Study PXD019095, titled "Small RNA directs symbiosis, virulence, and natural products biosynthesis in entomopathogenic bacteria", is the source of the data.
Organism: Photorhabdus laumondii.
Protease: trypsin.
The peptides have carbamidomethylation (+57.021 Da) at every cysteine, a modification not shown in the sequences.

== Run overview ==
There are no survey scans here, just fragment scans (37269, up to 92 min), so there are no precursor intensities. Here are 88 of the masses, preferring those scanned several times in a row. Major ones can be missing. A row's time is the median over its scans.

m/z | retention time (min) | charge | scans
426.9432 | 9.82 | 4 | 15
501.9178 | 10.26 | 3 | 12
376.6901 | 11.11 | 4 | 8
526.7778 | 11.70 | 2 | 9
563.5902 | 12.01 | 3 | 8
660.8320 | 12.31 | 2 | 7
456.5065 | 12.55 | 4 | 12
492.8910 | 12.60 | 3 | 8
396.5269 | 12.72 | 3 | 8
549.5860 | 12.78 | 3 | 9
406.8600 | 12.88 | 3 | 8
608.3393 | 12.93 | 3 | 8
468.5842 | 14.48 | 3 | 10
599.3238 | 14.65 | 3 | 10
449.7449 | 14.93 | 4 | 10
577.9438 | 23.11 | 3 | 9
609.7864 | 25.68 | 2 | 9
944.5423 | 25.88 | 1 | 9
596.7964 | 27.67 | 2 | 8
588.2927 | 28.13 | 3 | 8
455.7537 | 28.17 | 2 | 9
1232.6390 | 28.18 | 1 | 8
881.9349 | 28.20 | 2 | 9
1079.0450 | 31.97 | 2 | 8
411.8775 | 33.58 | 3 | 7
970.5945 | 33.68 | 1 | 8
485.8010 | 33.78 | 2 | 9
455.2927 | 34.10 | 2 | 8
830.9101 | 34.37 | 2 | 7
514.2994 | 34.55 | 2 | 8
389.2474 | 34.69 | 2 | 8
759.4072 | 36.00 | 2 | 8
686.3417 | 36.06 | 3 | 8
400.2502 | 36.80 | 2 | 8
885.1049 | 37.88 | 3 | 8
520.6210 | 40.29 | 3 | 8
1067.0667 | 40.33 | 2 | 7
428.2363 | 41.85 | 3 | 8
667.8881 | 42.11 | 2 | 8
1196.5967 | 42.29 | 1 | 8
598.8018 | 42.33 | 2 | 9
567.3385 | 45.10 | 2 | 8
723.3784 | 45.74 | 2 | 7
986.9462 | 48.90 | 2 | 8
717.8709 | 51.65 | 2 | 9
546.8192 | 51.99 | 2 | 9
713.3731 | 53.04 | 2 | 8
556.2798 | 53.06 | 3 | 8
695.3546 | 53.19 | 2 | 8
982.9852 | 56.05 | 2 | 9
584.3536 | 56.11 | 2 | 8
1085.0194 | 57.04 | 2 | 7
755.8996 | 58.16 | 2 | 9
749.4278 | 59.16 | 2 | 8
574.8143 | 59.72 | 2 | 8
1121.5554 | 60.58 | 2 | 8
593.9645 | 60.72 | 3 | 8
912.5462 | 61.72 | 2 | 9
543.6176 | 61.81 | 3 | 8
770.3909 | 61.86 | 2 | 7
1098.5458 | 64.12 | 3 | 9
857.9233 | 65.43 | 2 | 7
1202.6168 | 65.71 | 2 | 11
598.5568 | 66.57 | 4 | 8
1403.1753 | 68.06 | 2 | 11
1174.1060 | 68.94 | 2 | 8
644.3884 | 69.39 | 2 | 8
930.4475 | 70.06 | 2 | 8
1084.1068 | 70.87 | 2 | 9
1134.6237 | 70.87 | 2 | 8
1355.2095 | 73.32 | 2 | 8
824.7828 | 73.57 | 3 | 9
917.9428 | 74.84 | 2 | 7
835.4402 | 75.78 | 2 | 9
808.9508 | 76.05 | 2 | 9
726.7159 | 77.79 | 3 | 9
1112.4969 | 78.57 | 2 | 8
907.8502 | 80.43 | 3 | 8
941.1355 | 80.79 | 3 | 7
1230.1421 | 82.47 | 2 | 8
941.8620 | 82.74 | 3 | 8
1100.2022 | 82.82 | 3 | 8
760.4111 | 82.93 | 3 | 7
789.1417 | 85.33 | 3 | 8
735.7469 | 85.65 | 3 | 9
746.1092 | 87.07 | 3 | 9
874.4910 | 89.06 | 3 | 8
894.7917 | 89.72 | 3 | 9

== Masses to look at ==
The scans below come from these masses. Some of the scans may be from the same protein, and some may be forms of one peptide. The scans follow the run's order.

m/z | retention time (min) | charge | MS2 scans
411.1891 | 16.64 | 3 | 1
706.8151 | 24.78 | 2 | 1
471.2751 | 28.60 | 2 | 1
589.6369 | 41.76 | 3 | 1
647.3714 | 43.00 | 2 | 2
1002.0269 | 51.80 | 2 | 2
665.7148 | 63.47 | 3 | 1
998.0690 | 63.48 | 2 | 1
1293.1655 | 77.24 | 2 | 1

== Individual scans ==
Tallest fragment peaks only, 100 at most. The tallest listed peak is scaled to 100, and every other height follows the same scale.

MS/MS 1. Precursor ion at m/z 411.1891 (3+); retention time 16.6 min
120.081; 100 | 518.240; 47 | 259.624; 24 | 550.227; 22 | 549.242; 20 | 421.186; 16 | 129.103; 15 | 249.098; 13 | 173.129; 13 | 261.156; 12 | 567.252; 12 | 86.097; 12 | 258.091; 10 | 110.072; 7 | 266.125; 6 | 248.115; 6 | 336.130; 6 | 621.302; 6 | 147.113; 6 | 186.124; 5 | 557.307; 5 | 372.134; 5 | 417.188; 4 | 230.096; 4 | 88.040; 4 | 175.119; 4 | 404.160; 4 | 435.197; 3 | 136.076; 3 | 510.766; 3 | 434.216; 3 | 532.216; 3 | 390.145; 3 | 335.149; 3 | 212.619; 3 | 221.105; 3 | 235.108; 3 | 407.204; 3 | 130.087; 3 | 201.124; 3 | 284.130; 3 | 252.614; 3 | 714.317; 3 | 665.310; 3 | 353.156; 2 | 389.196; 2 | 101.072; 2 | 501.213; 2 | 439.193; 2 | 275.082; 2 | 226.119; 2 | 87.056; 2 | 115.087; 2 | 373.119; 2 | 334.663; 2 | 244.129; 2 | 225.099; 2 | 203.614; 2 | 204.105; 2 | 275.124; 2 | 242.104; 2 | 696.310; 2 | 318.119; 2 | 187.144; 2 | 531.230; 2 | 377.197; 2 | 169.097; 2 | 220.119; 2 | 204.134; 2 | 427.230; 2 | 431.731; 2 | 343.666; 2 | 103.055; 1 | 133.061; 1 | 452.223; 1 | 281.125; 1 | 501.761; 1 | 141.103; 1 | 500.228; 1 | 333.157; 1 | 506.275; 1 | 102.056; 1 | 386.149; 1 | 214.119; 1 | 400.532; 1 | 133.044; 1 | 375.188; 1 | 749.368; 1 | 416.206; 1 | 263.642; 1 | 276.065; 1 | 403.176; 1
What each peak is: 147.113 is y1 +K; 261.156 is y2 +N; 421.186 is y3 +C; 518.240 is y4 +P; 259.624 is y4++; 665.310 is y5 +F; 333.157 is y5++; 266.125 is b2 +QH; 353.156 is b3 +S; 452.223 is b4 +V; 567.252 is b5 +D; 284.130 is b5++; 714.317 is b6 +F; 129.103 is y1-H2O; 130.087 is y1-NH3; 244.129 is y2-NH3; 403.176 is y3-H2O; 404.160 is y3-NH3; 500.228 is y4-H2O; 501.213 is y4-NH3; 248.115 is b2-H2O; 249.098 is b2-NH3; 335.149 is b3-H2O; 336.130 is b3-NH3; 434.216 is b4-H2O; 435.197 is b4-NH3; 549.242 is b5-H2O; 550.227 is b5-NH3; 275.124 is b5-H2O++; 696.310 is b6-H2O; 101.072 is a1; 225.099 is internal HS; 230.096 is internal PC-CO; 258.091 is internal PC; 275.082 is internal CN; 372.134 is internal PCN; 439.193 is internal HSVD; 87.056 is Imm-N; 88.040 is Imm-D; 110.072 is Imm-H; 120.081 is Imm-F; 133.044 is Imm-C(cam)
Sequences that fit:
#1 QHSVDFPCNK	confident, 99%
From: Isocitrate/isopropylmalate dehydrogenase family protein (GPY51_18835, A0A6L9JSR8)

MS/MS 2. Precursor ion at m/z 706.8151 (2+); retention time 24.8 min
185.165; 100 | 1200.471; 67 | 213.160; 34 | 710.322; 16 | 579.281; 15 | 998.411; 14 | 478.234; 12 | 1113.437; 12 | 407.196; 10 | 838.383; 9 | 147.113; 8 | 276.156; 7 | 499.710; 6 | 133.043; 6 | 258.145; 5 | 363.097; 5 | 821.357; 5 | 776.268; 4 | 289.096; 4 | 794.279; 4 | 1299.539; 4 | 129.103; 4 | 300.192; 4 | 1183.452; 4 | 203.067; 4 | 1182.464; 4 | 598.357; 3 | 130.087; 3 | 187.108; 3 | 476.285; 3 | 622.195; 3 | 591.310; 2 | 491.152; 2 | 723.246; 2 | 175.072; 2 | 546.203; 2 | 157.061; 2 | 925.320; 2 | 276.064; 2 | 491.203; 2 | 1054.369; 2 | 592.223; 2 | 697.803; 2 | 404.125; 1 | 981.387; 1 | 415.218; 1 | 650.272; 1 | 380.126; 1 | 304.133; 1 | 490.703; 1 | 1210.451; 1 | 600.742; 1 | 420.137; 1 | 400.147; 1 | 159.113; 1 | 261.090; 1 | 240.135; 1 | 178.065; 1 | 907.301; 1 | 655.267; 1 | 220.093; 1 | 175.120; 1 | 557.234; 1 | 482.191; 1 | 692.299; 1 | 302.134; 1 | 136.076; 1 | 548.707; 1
What each peak is: 147.113 is y1 +K; 276.156 is y2 +E; 407.196 is y3 +M; 478.234 is y4 +A; 579.281 is y5 +T; 710.322 is y6 +M; 838.383 is y7 +Q; 998.411 is y8 +C; 499.710 is y8++; 1113.437 is y9 +D; 1200.471 is y10 +S; 600.742 is y10++; 1299.539 is y11 +V; 650.272 is y11++; 213.160 is b2 +LV; 300.192 is b3 +S; 415.218 is b4 +D; 129.103 is y1-H2O; 130.087 is y1-NH3; 258.145 is y2-H2O; 821.357 is y7-NH3; 981.387 is y8-NH3; 490.703 is y8-H2O++; 548.707 is y9-NH3++; 1182.464 is y10-H2O; 1183.452 is y10-NH3; 592.223 is y10-NH3++; 185.165 is a2; 697.803 is precursor-H2O++; 159.113 is internal VS-CO; 175.072 is internal SD-CO; 187.108 is internal VS; 203.067 is internal SD; 261.090 is internal ME; 276.064 is internal DC; 289.096 is internal CQ; 302.134 is internal VSD; 304.133 is internal MTA; 363.097 is internal SDC; 404.125 is internal DCQ; 420.137 is internal CQM; 491.152 is internal SDCQ; 133.043 is Imm-C(cam); 491.203 is y8-H2O++ 13C
Sequences that fit:
#1 LVSDCQMTAMEK	confident, 99%
From: Isocitrate/isopropylmalate dehydrogenase family protein (GPY51_18835, A0A6L9JSR8)

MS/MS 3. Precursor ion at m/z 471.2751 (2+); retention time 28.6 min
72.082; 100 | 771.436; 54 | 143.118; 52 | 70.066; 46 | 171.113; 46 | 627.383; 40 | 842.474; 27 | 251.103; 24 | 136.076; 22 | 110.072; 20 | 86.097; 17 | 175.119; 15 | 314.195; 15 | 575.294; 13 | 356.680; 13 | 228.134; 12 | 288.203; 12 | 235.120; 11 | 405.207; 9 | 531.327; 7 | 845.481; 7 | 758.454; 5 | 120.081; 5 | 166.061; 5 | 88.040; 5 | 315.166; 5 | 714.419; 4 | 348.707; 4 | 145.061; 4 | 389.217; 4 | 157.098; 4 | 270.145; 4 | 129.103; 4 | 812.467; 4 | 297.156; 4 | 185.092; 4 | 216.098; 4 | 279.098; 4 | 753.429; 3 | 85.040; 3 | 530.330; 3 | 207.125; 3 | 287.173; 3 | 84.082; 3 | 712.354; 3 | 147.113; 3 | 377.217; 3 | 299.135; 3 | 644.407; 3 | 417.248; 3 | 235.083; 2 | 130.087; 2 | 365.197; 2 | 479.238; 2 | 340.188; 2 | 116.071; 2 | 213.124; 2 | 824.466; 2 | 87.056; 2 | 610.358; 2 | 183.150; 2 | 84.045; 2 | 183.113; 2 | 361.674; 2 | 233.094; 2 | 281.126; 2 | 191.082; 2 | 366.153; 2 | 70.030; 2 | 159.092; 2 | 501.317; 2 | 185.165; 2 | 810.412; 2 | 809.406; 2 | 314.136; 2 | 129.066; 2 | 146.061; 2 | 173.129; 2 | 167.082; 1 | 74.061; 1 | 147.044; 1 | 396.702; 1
What each peak is: 175.119 is y1 +R; 288.203 is y2 +I; 417.248 is y3 +E; 530.330 is y4 +L; 627.383 is y5 +P; 314.195 is y5++; 714.419 is y6 +S; 771.436 is y7 +G; 842.474 is y8 +A; 171.113 is b2 +VA; 228.134 is b3 +G; 315.166 is b4 +S; 610.358 is y5-NH3; 348.707 is y6-H2O++; 753.429 is y7-H2O; 377.217 is y7-H2O++; 824.466 is y8-H2O; 297.156 is b4-H2O; 143.118 is a2; 287.173 is a4; 129.066 is internal AG; 145.061 is internal GS; 157.098 is internal SP-CO; 167.082 is internal SP-H2O; 185.092 is internal SP; 216.098 is internal AGS; 340.188 is internal PLE; 70.066 is Imm-P; 72.082 is Imm-V; 84.045 is Imm-E-H2O; 86.097 is Imm-L/I
Sequences that fit:
#1 VAGSPLEIR	confident, 99%
From: Isocitrate/isopropylmalate dehydrogenase family protein (GPY51_18835, A0A6L9JSR8)
Probable co-eluting peptide: DYLNHNPTDPHWVDR [z=4] - 279.098 is b2; 389.217 is y3; 575.294 is y4; 712.354 is y5; 809.406 is y6

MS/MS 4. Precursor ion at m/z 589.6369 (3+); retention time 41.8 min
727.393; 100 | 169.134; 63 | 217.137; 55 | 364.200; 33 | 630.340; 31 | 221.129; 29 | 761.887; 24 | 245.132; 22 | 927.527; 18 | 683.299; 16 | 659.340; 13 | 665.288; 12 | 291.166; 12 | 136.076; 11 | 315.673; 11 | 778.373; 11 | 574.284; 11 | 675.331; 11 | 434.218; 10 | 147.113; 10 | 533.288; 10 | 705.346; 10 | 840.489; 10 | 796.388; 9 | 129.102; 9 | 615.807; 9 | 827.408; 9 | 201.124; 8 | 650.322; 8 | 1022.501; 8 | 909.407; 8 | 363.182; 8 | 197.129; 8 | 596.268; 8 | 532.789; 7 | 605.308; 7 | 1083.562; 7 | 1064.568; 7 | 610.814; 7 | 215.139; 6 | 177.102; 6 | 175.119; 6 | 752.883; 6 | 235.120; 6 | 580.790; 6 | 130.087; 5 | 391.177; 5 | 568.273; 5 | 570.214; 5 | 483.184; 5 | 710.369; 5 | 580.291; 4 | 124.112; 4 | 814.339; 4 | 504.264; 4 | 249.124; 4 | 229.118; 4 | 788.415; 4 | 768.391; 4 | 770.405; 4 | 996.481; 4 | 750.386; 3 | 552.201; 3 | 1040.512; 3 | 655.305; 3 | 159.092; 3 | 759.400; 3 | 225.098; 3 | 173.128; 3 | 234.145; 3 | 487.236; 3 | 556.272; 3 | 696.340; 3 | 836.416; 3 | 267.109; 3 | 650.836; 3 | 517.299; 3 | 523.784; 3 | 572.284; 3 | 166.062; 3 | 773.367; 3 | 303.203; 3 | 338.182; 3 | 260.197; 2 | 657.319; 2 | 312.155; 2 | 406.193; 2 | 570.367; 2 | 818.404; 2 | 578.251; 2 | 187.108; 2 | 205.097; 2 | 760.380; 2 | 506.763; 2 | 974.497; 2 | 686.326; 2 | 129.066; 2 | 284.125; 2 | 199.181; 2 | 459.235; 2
What each peak is: 175.119 is y1 +R; 363.182 is y3 +GM; 434.218 is y4 +A; 533.288 is y5 +V; 630.340 is y6 +P; 315.673 is y6++; 727.393 is y7 +P; 364.200 is y7++; 1064.568 is y10 +HSI; 532.789 is y10++; 705.346 is y13++ +SEE; 761.887 is y14++ +L; 827.408 is y15++ +M; 245.132 is b2 +LM; 1040.512 is b9; 710.369 is y7-NH3; 523.784 is y10-H2O++; 696.340 is y13-H2O++; 752.883 is y14-H2O++; 818.404 is y15-H2O++; 909.407 is b8-H2O; 1022.501 is b9-H2O; 217.137 is a2; 129.066 is internal AG; 169.134 is internal PV-CO; 173.128 is internal LS-CO; 197.129 is internal PV; 201.124 is internal LS; 225.098 is internal HS; 267.109 is internal EH; 338.182 is internal HSI; 483.184 is internal SEEH
Sequences that fit:
#1 LMLSEEHSIPPVAGMR	confident, 99%
From: Isocitrate/isopropylmalate dehydrogenase family protein (GPY51_18835, A0A6L9JSR8)

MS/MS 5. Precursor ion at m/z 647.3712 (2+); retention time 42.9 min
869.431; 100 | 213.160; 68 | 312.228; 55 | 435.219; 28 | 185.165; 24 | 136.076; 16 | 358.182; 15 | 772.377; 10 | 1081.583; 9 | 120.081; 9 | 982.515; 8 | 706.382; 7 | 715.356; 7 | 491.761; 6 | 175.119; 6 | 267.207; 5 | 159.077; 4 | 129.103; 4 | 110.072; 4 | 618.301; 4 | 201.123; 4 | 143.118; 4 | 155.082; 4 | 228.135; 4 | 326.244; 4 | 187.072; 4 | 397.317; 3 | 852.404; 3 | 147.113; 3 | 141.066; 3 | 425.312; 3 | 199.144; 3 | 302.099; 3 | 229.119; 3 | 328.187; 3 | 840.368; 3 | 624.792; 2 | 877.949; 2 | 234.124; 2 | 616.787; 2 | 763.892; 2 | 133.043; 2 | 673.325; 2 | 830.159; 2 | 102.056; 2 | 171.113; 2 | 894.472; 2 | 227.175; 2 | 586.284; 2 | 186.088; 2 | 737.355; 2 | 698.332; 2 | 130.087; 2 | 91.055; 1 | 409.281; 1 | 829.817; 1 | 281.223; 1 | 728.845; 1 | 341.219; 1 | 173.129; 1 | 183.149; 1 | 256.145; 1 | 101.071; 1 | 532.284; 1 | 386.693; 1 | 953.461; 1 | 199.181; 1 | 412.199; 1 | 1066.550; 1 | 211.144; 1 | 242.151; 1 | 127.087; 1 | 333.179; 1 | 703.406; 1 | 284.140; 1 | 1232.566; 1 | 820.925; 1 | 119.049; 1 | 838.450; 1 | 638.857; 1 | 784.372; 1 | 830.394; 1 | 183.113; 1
What each peak is: 175.119 is y1 +R; 618.301 is y5; 715.356 is y6 +P; 358.182 is y6++; 772.377 is y7 +G; 386.693 is y7++; 869.431 is y8 +P; 435.219 is y8++; 982.515 is y9 +L; 491.761 is y9++; 1081.583 is y10 +V; 213.160 is b2 +IV; 312.228 is b3 +V; 425.312 is b4 +L; 698.332 is y6-NH3; 852.404 is y8-NH3; 185.165 is a2; 397.317 is a4; 638.857 is precursor-NH3++; 127.087 is internal PG-CO; 155.082 is internal PG; 183.149 is internal LP-CO; 199.144 is internal VV; 211.144 is internal LP; 409.281 is internal VVLP; 101.071 is Imm-Q
Sequences that fit:
#1 IVVLPGPPSQMR	confident, 99%
From: Isocitrate/isopropylmalate dehydrogenase family protein (GPY51_18835, A0A6L9JSR8)
Probable co-eluting peptide: INLLDSNEFTK [z=2] - 147.113 is y1; 228.135 is b2; 341.219 is b3; 840.368 is y7; 953.461 is y8; 1066.550 is y9

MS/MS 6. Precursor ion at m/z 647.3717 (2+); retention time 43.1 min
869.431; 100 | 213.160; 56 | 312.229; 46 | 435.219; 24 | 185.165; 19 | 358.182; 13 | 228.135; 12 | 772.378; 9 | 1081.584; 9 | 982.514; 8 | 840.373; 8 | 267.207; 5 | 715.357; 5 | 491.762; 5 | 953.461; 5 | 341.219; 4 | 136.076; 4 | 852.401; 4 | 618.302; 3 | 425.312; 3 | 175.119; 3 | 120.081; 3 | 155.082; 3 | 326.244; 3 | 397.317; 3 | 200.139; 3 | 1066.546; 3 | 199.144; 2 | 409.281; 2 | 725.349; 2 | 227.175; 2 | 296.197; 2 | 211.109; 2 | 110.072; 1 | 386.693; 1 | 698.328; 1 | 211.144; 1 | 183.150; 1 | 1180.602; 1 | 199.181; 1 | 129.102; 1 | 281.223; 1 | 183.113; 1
Same precursor as scan 5 and at about the same time. The peaks in common include scan 5's y6++, y7, y7++, y8, y8++, y9, y9++ and y10.
What each peak is: 175.119 is y1 +R; 618.302 is y5; 715.357 is y6 +P; 358.182 is y6++; 772.378 is y7 +G; 386.693 is y7++; 869.431 is y8 +P; 435.219 is y8++; 982.514 is y9 +L; 491.762 is y9++; 1081.584 is y10 +V; 213.160 is b2 +IV; 312.229 is b3 +V; 425.312 is b4 +L; 698.328 is y6-NH3; 852.401 is y8-NH3; 185.165 is a2; 397.317 is a4; 155.082 is internal PG; 183.150 is internal LP-CO; 199.144 is internal VV; 211.144 is internal LP; 409.281 is internal VVLP
Sequences that fit:
#1 IVVLPGPPSQMR	confident, 99%
From: Isocitrate/isopropylmalate dehydrogenase family protein (GPY51_18835, A0A6L9JSR8)
Probable co-eluting peptide: INLLDSNEFTK [z=2] - 228.135 is b2; 341.219 is b3; 725.349 is y6; 840.373 is y7; 953.461 is y8; 1066.546 is y9; 1180.602 is y10

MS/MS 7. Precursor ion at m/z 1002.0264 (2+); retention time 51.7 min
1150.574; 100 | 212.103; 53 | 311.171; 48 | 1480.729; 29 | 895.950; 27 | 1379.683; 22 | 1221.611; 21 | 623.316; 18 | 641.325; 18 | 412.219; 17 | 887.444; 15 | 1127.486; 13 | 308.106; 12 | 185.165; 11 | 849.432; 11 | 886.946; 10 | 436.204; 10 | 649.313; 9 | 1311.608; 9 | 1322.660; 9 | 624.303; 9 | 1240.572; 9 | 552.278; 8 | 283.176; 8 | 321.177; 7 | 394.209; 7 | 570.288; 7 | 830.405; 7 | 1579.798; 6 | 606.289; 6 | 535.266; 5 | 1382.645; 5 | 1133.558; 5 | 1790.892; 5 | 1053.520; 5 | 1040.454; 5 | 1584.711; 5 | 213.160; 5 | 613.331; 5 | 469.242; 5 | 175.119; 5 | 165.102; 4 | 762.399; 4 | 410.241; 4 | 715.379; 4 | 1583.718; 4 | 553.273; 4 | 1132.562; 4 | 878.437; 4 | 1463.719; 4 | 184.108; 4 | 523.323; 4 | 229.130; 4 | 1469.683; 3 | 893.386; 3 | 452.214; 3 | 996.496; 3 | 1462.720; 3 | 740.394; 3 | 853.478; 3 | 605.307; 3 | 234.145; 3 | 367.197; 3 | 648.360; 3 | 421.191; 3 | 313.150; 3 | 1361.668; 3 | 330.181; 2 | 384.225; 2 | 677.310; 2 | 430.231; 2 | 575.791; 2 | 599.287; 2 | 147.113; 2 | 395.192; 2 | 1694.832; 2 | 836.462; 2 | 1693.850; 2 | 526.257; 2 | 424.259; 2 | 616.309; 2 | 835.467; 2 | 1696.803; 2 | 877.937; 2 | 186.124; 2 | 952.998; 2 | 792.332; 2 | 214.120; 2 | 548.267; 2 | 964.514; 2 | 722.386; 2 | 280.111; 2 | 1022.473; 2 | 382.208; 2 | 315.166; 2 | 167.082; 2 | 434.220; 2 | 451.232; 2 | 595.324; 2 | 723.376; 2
What each peak is: 147.113 is y1 +K; 234.145 is y2 +S; 321.177 is y3 +S; 436.204 is y4 +D; 649.313 is y6 +NV; 762.399 is y7 +L; 849.432 is y8 +S; 996.496 is y9 +F; 1053.520 is y10 +G; 1150.574 is y11 +P; 575.791 is y11++; 1221.611 is y12 +A; 1322.660 is y13 +T; 1379.683 is y14 +G; 1480.729 is y15 +T; 1579.798 is y16 +V; 1693.850 is y17 +N; 1790.892 is y18 +P; 895.950 is y18++; 213.160 is b2 +VI; 424.259 is b4 +PN; 523.323 is b5 +V; 853.478 is b9; 1132.562 is y11-H2O; 1133.558 is y11-NH3; 1361.668 is y14-H2O; 1462.720 is y15-H2O; 886.946 is y18-H2O++; 887.444 is y18-NH3++; 835.467 is b9-H2O; 185.165 is a2; 184.108 is internal PN-CO; 186.124 is internal NV-CO; 212.103 is internal PN; 214.120 is internal NV; 311.171 is internal PNV; 315.166 is internal NVT; 412.219 is internal PNVT; 469.242 is internal PNVTG; 570.288 is internal PNVTGT; 616.309 is internal PGFSLN; 836.462 is b9-H2O 13C; 1463.719 is y15-H2O 13C; 1694.832 is y17 13C
Sequences that fit:
#1 VIPNVTGTAPGFSLNVDSSK	confident, 99%
From: Isocitrate/isopropylmalate dehydrogenase family protein (GPY51_18835, A0A6L9JSR8)
Probable co-eluting peptide: FCINSAALSFTDENTGEK [z=2] - 308.106 is b2; 421.191 is b3; 434.220 is y4; 548.267 is y5; 677.310 is y6; 792.332 is y7; 893.386 is y8; 1040.454 is y9; 1127.486 is y10; 1240.572 is y11; 1311.608 is y12; 1382.645 is y13; 1469.683 is y14; 1583.718 is y15; 1696.803 is y16

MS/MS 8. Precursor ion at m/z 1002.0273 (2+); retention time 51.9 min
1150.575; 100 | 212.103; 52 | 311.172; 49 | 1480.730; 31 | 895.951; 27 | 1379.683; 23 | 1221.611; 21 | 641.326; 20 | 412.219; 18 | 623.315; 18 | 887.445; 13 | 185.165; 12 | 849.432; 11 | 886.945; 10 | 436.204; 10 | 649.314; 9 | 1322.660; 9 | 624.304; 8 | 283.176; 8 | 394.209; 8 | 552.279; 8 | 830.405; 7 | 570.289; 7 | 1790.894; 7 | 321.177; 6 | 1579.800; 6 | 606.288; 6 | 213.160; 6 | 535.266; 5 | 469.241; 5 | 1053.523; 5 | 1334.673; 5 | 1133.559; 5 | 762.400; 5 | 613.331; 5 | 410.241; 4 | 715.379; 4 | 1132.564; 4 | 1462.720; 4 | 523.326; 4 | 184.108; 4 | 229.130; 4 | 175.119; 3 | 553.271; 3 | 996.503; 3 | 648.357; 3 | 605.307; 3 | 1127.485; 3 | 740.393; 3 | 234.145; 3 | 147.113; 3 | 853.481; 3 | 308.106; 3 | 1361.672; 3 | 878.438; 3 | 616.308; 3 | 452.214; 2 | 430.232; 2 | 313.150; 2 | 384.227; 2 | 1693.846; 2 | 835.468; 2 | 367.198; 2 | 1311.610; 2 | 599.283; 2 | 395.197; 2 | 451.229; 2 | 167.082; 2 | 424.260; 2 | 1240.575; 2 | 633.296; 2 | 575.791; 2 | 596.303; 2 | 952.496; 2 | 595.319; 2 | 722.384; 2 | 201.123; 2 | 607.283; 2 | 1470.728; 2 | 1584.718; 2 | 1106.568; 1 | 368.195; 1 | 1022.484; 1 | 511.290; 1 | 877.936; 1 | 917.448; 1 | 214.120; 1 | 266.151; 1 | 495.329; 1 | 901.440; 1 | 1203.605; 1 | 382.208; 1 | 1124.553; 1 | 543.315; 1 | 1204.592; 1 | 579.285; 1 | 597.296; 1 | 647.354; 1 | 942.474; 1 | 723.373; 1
The same precursor as scan 7 and at about the same time. Recurring here: that scan's y12, y13, y14, y15, y16, y17, y18 and y18++.
What each peak is: 147.113 is y1 +K; 234.145 is y2 +S; 321.177 is y3 +S; 436.204 is y4 +D; 649.314 is y6 +NV; 762.400 is y7 +L; 849.432 is y8 +S; 996.503 is y9 +F; 1053.523 is y10 +G; 1150.575 is y11 +P; 575.791 is y11++; 1221.611 is y12 +A; 1322.660 is y13 +T; 1379.683 is y14 +G; 1480.730 is y15 +T; 1579.800 is y16 +V; 1693.846 is y17 +N; 1790.894 is y18 +P; 895.951 is y18++; 952.496 is y19++ +I; 213.160 is b2 +VI; 424.260 is b4 +PN; 523.326 is b5 +V; 853.481 is b9; 1132.564 is y11-H2O; 1203.605 is y12-H2O; 1204.592 is y12-NH3; 1361.672 is y14-H2O; 1462.720 is y15-H2O; 886.945 is y18-H2O++; 887.445 is y18-NH3++; 835.468 is b9-H2O; 185.165 is a2; 495.329 is a5; 184.108 is internal PN-CO; 201.123 is internal VT; 212.103 is internal PN; 214.120 is internal NV; 311.172 is internal PNV; 412.219 is internal PNVT; 469.241 is internal PNVTG; 570.289 is internal PNVTGT; 616.308 is internal PGFSLN; 1133.559 is y11-H2O 13C
Sequences that fit:
#1 VIPNVTGTAPGFSLNVDSSK	confident, 99%
From: Isocitrate/isopropylmalate dehydrogenase family protein (GPY51_18835, A0A6L9JSR8)

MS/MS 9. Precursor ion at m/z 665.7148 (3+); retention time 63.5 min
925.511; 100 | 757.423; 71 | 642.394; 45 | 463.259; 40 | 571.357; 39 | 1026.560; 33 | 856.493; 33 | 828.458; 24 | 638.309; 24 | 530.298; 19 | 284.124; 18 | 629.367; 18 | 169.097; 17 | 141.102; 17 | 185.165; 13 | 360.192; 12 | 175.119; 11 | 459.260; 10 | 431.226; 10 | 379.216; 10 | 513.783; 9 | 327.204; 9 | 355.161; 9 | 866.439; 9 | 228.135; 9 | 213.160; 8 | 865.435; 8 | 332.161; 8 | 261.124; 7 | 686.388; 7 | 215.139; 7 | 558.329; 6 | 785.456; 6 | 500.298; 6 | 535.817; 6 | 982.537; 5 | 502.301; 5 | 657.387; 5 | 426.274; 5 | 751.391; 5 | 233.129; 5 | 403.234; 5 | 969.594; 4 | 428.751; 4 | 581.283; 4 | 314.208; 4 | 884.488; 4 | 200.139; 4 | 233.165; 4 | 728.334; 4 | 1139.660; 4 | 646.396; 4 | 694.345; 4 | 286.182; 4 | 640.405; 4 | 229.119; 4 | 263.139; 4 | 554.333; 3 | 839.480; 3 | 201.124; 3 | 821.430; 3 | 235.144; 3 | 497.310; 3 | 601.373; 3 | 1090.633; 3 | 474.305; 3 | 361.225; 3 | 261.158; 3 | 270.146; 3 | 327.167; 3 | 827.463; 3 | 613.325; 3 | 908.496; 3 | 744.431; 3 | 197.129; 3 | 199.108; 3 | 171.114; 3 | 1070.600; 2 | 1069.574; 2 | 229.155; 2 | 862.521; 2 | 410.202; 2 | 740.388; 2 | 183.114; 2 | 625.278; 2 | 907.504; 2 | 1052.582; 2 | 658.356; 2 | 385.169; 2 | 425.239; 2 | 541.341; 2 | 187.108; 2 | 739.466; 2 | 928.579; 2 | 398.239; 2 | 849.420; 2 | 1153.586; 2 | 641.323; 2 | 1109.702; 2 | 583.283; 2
What each peak is: 175.119 is y1 +R; 474.305 is y4 +LSV; 571.357 is y5 +P; 286.182 is y5++; 642.394 is y6 +A; 379.216 is y7++ +D; 828.458 is y8 +A; 925.511 is y9 +P; 463.259 is y9++; 1026.560 is y10 +T; 513.783 is y10++; 169.097 is b2 +AP; 332.161 is b3 +Y; 431.226 is b4 +V; 530.298 is b5 +V; 629.367 is b6 +V; 757.423 is b7 +Q; 856.493 is b8 +V; 554.333 is y5-NH3; 907.504 is y9-H2O; 141.102 is a2; 403.234 is a4; 502.301 is a5; 601.373 is a6; 171.114 is internal TP-CO; 183.114 is internal LS-H2O; 187.108 is internal SV; 197.129 is internal IT-H2O; 199.108 is internal TP; 200.139 is internal VQ-CO; 201.124 is internal LS; 215.139 is internal IT; 228.135 is internal VQ; 233.129 is internal PY-CO; 235.144 is internal YV-CO; 261.124 is internal PY; 263.139 is internal YV; 270.146 is internal TPA; 284.124 is internal PAD; 314.208 is internal VIT; 327.204 is internal VVQ; 355.161 is internal PADA; 360.192 is internal PYV; 385.169 is internal TPAD; 426.274 is internal VVVQ; 459.260 is internal PYVV; 558.329 is internal PYVVV; 686.388 is internal PYVVVQ; 908.496 is y9-H2O 13C
Sequences that fit:
#1 APYVVVQVITPADAPLSVR	confident, 99%
From: Isocitrate/isopropylmalate dehydrogenase family protein (GPY51_18835, A0A6L9JSR8)
Probable co-eluting peptide: LVEDGVDITSVNIGGMAFR [z=3] - 213.160 is b2; 581.283 is y5; 613.325 is b6; 638.309 is y6; 751.391 is y7; 865.435 is y8

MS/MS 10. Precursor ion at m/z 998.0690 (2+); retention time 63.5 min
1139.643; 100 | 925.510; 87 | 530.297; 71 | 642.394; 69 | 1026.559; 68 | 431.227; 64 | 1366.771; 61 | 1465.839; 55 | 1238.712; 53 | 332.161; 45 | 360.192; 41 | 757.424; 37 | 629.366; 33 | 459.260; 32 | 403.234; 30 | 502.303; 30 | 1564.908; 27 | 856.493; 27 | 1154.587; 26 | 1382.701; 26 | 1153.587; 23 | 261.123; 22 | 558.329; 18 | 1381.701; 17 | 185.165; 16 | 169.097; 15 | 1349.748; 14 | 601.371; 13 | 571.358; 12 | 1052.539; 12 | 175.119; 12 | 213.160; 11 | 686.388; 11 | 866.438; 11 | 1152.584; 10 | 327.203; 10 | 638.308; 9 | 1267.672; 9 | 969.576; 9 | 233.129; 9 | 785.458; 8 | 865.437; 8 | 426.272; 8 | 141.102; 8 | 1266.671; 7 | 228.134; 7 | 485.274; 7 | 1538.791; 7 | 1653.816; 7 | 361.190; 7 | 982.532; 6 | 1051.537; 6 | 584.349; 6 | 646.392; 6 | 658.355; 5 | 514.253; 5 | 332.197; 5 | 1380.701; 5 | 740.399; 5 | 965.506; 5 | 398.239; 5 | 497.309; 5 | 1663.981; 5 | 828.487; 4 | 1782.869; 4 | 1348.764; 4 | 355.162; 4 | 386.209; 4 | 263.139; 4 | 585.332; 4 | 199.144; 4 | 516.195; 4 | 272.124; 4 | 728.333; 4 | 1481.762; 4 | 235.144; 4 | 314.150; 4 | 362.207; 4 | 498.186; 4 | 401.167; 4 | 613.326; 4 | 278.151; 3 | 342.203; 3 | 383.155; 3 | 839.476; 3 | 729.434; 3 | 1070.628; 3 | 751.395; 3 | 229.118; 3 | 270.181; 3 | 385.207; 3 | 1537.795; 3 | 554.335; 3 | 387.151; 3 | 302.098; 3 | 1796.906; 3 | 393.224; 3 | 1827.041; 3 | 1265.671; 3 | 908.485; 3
The same neutral mass as scan 9, in a different charge state and at about the same time. Recurring here: scan 9's b6, b7, b8, y1, y5, y6, y9 and y10.
What each peak is: 175.119 is y1 +R; 571.358 is y5; 642.394 is y6 +A; 925.510 is y9 +PAD; 1026.559 is y10 +T; 1139.643 is y11 +I; 1366.771 is y13 +QV; 1465.839 is y14 +V; 1564.908 is y15 +V; 1663.981 is y16 +V; 1827.041 is y17 +Y; 169.097 is b2 +AP; 332.161 is b3 +Y; 431.227 is b4 +V; 530.297 is b5 +V; 629.366 is b6 +V; 757.424 is b7 +Q; 856.493 is b8 +V; 969.576 is b9 +I; 1070.628 is b10 +T; 1238.712 is b12 +PA; 554.335 is y5-NH3; 908.485 is y9-NH3; 1348.764 is y13-H2O; 1349.748 is y13-NH3; 314.150 is b3-H2O; 740.399 is b7-NH3; 141.102 is a2; 403.234 is a4; 502.303 is a5; 601.371 is a6; 729.434 is a7; 199.144 is internal VV; 228.134 is internal VQ; 233.129 is internal PY-CO; 235.144 is internal YV-CO; 261.123 is internal PY; 263.139 is internal YV; 327.203 is internal VVQ; 355.162 is internal PADA; 360.192 is internal PYV; 362.207 is internal YVV; 426.272 is internal VVVQ; 459.260 is internal PYVV; 558.329 is internal PYVVV; 686.388 is internal PYVVVQ; 361.190 is internal PYV 13C
Sequences that fit:
#1 APYVVVQVITPADAPLSVR	confident, 99%
From: Isocitrate/isopropylmalate dehydrogenase family protein (GPY51_18835, A0A6L9JSR8)
Probable co-eluting peptide: LVEDGVDITSVNIGGMAFR [z=2] - 213.160 is b2; 342.203 is b3; 393.224 is y3; 514.253 is b5; 613.326 is b6; 638.308 is y6; 751.395 is y7; 865.437 is y8; 1051.537 is y10; 1152.584 is y11; 1265.671 is y12; 1380.701 is y13

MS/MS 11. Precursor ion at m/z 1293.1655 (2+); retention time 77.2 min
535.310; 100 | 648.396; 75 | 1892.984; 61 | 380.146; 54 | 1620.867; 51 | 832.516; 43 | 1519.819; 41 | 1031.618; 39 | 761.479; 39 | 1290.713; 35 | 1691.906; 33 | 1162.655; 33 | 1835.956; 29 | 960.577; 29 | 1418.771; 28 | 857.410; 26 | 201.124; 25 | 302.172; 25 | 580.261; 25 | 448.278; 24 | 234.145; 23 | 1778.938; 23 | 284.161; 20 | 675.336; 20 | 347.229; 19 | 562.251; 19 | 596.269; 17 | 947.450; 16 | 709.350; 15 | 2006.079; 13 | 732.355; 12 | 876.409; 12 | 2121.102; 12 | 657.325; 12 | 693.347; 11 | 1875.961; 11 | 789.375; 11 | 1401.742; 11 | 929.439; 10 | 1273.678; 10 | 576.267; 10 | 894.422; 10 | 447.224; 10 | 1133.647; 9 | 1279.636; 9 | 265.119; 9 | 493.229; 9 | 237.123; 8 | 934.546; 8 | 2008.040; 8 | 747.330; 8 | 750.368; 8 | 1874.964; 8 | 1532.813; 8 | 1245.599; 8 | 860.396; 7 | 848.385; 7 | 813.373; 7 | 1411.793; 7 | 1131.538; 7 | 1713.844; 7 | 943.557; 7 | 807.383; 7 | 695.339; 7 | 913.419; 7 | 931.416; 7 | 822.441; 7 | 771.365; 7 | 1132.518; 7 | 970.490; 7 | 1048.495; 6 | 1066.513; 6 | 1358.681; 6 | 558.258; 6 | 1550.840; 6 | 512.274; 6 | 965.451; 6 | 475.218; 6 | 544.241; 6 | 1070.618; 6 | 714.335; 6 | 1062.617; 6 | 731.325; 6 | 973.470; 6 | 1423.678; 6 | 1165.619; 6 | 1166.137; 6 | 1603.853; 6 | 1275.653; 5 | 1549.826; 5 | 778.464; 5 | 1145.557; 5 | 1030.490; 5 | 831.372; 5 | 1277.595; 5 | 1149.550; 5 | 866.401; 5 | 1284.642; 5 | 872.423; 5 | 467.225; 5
What each peak is: 234.145 is y2 +SK; 347.229 is y3 +L; 448.278 is y4 +T; 535.310 is y5 +S; 648.396 is y6 +I; 761.479 is y7 +I; 832.516 is y8 +A; 960.577 is y9 +Q; 1031.618 is y10 +A; 1162.655 is y11 +M; 1290.713 is y12 +Q; 1418.771 is y13 +Q; 1519.819 is y14 +T; 1620.867 is y15 +T; 1691.906 is y16 +A; 1778.938 is y17 +S; 1835.956 is y18 +G; 1892.984 is y19 +G; 2006.079 is y20 +L; 2121.102 is y21 +D; 201.124 is b2 +TV; 302.172 is b3 +T; 580.261 is b5 +YD; 693.347 is b6 +L; 750.368 is b7 +G; 807.383 is b8 +G; 894.422 is b9 +S; 965.451 is b10 +A; 1066.513 is b11 +T; 1423.678 is b14 +TQQ; 943.557 is y9-NH3; 1273.678 is y12-NH3; 1401.742 is y13-NH3; 1603.853 is y15-NH3; 1874.964 is y19-H2O; 1875.961 is y19-NH3; 284.161 is b3-H2O; 447.224 is b4-H2O; 562.251 is b5-H2O; 675.336 is b6-H2O; 732.355 is b7-H2O; 789.375 is b8-H2O; 876.409 is b9-H2O; 947.450 is b10-H2O; 1048.495 is b11-H2O; 1149.550 is b12-H2O; 1277.595 is b13-H2O; 1284.642 is precursor-NH3++; 237.123 is internal TY-CO; 265.119 is internal TY; 380.146 is internal TYD; 493.229 is internal TYDL
Sequences that fit:
#1 TVTYDLGGSATTQQMAQAIISTLSK	confident, 99%
From: Isocitrate/isopropylmalate dehydrogenase family protein (GPY51_18835, A0A6L9JSR8)

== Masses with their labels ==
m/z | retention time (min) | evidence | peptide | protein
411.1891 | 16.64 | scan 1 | QHSVDFPCNK | Isocitrate/isopropylmalate dehydrogenase family protein (A0A6L9JSR8)
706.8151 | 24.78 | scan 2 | LVSDCQMTAMEK | Isocitrate/isopropylmalate dehydrogenase family protein (A0A6L9JSR8)
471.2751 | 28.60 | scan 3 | VAGSPLEIR | Isocitrate/isopropylmalate dehydrogenase family protein (A0A6L9JSR8)
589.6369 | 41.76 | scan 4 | LMLSEEHSIPPVAGMR | Isocitrate/isopropylmalate dehydrogenase family protein (A0A6L9JSR8)
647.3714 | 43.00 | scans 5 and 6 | IVVLPGPPSQMR | Isocitrate/isopropylmalate dehydrogenase family protein (A0A6L9JSR8)
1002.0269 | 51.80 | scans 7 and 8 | VIPNVTGTAPGFSLNVDSSK | Isocitrate/isopropylmalate dehydrogenase family protein (A0A6L9JSR8)
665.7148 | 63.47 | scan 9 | APYVVVQVITPADAPLSVR | Isocitrate/isopropylmalate dehydrogenase family protein (A0A6L9JSR8)
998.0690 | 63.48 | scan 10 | APYVVVQVITPADAPLSVR | Isocitrate/isopropylmalate dehydrogenase family protein (A0A6L9JSR8)
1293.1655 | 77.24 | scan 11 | TVTYDLGGSATTQQMAQAIISTLSK | Isocitrate/isopropylmalate dehydrogenase family protein (A0A6L9JSR8)

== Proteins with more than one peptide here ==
- Scans 1, 2, 3, 4, 5, 6, 7, 8, 9, 10 and 11: 8 peptides of Isocitrate/isopropylmalate dehydrogenase family protein (GPY51_18835, A0A6L9JSR8). These scans cover residues 340-364, 452-460, 494-541, 578-596, 609-620 and 687-696 of its 721 residues.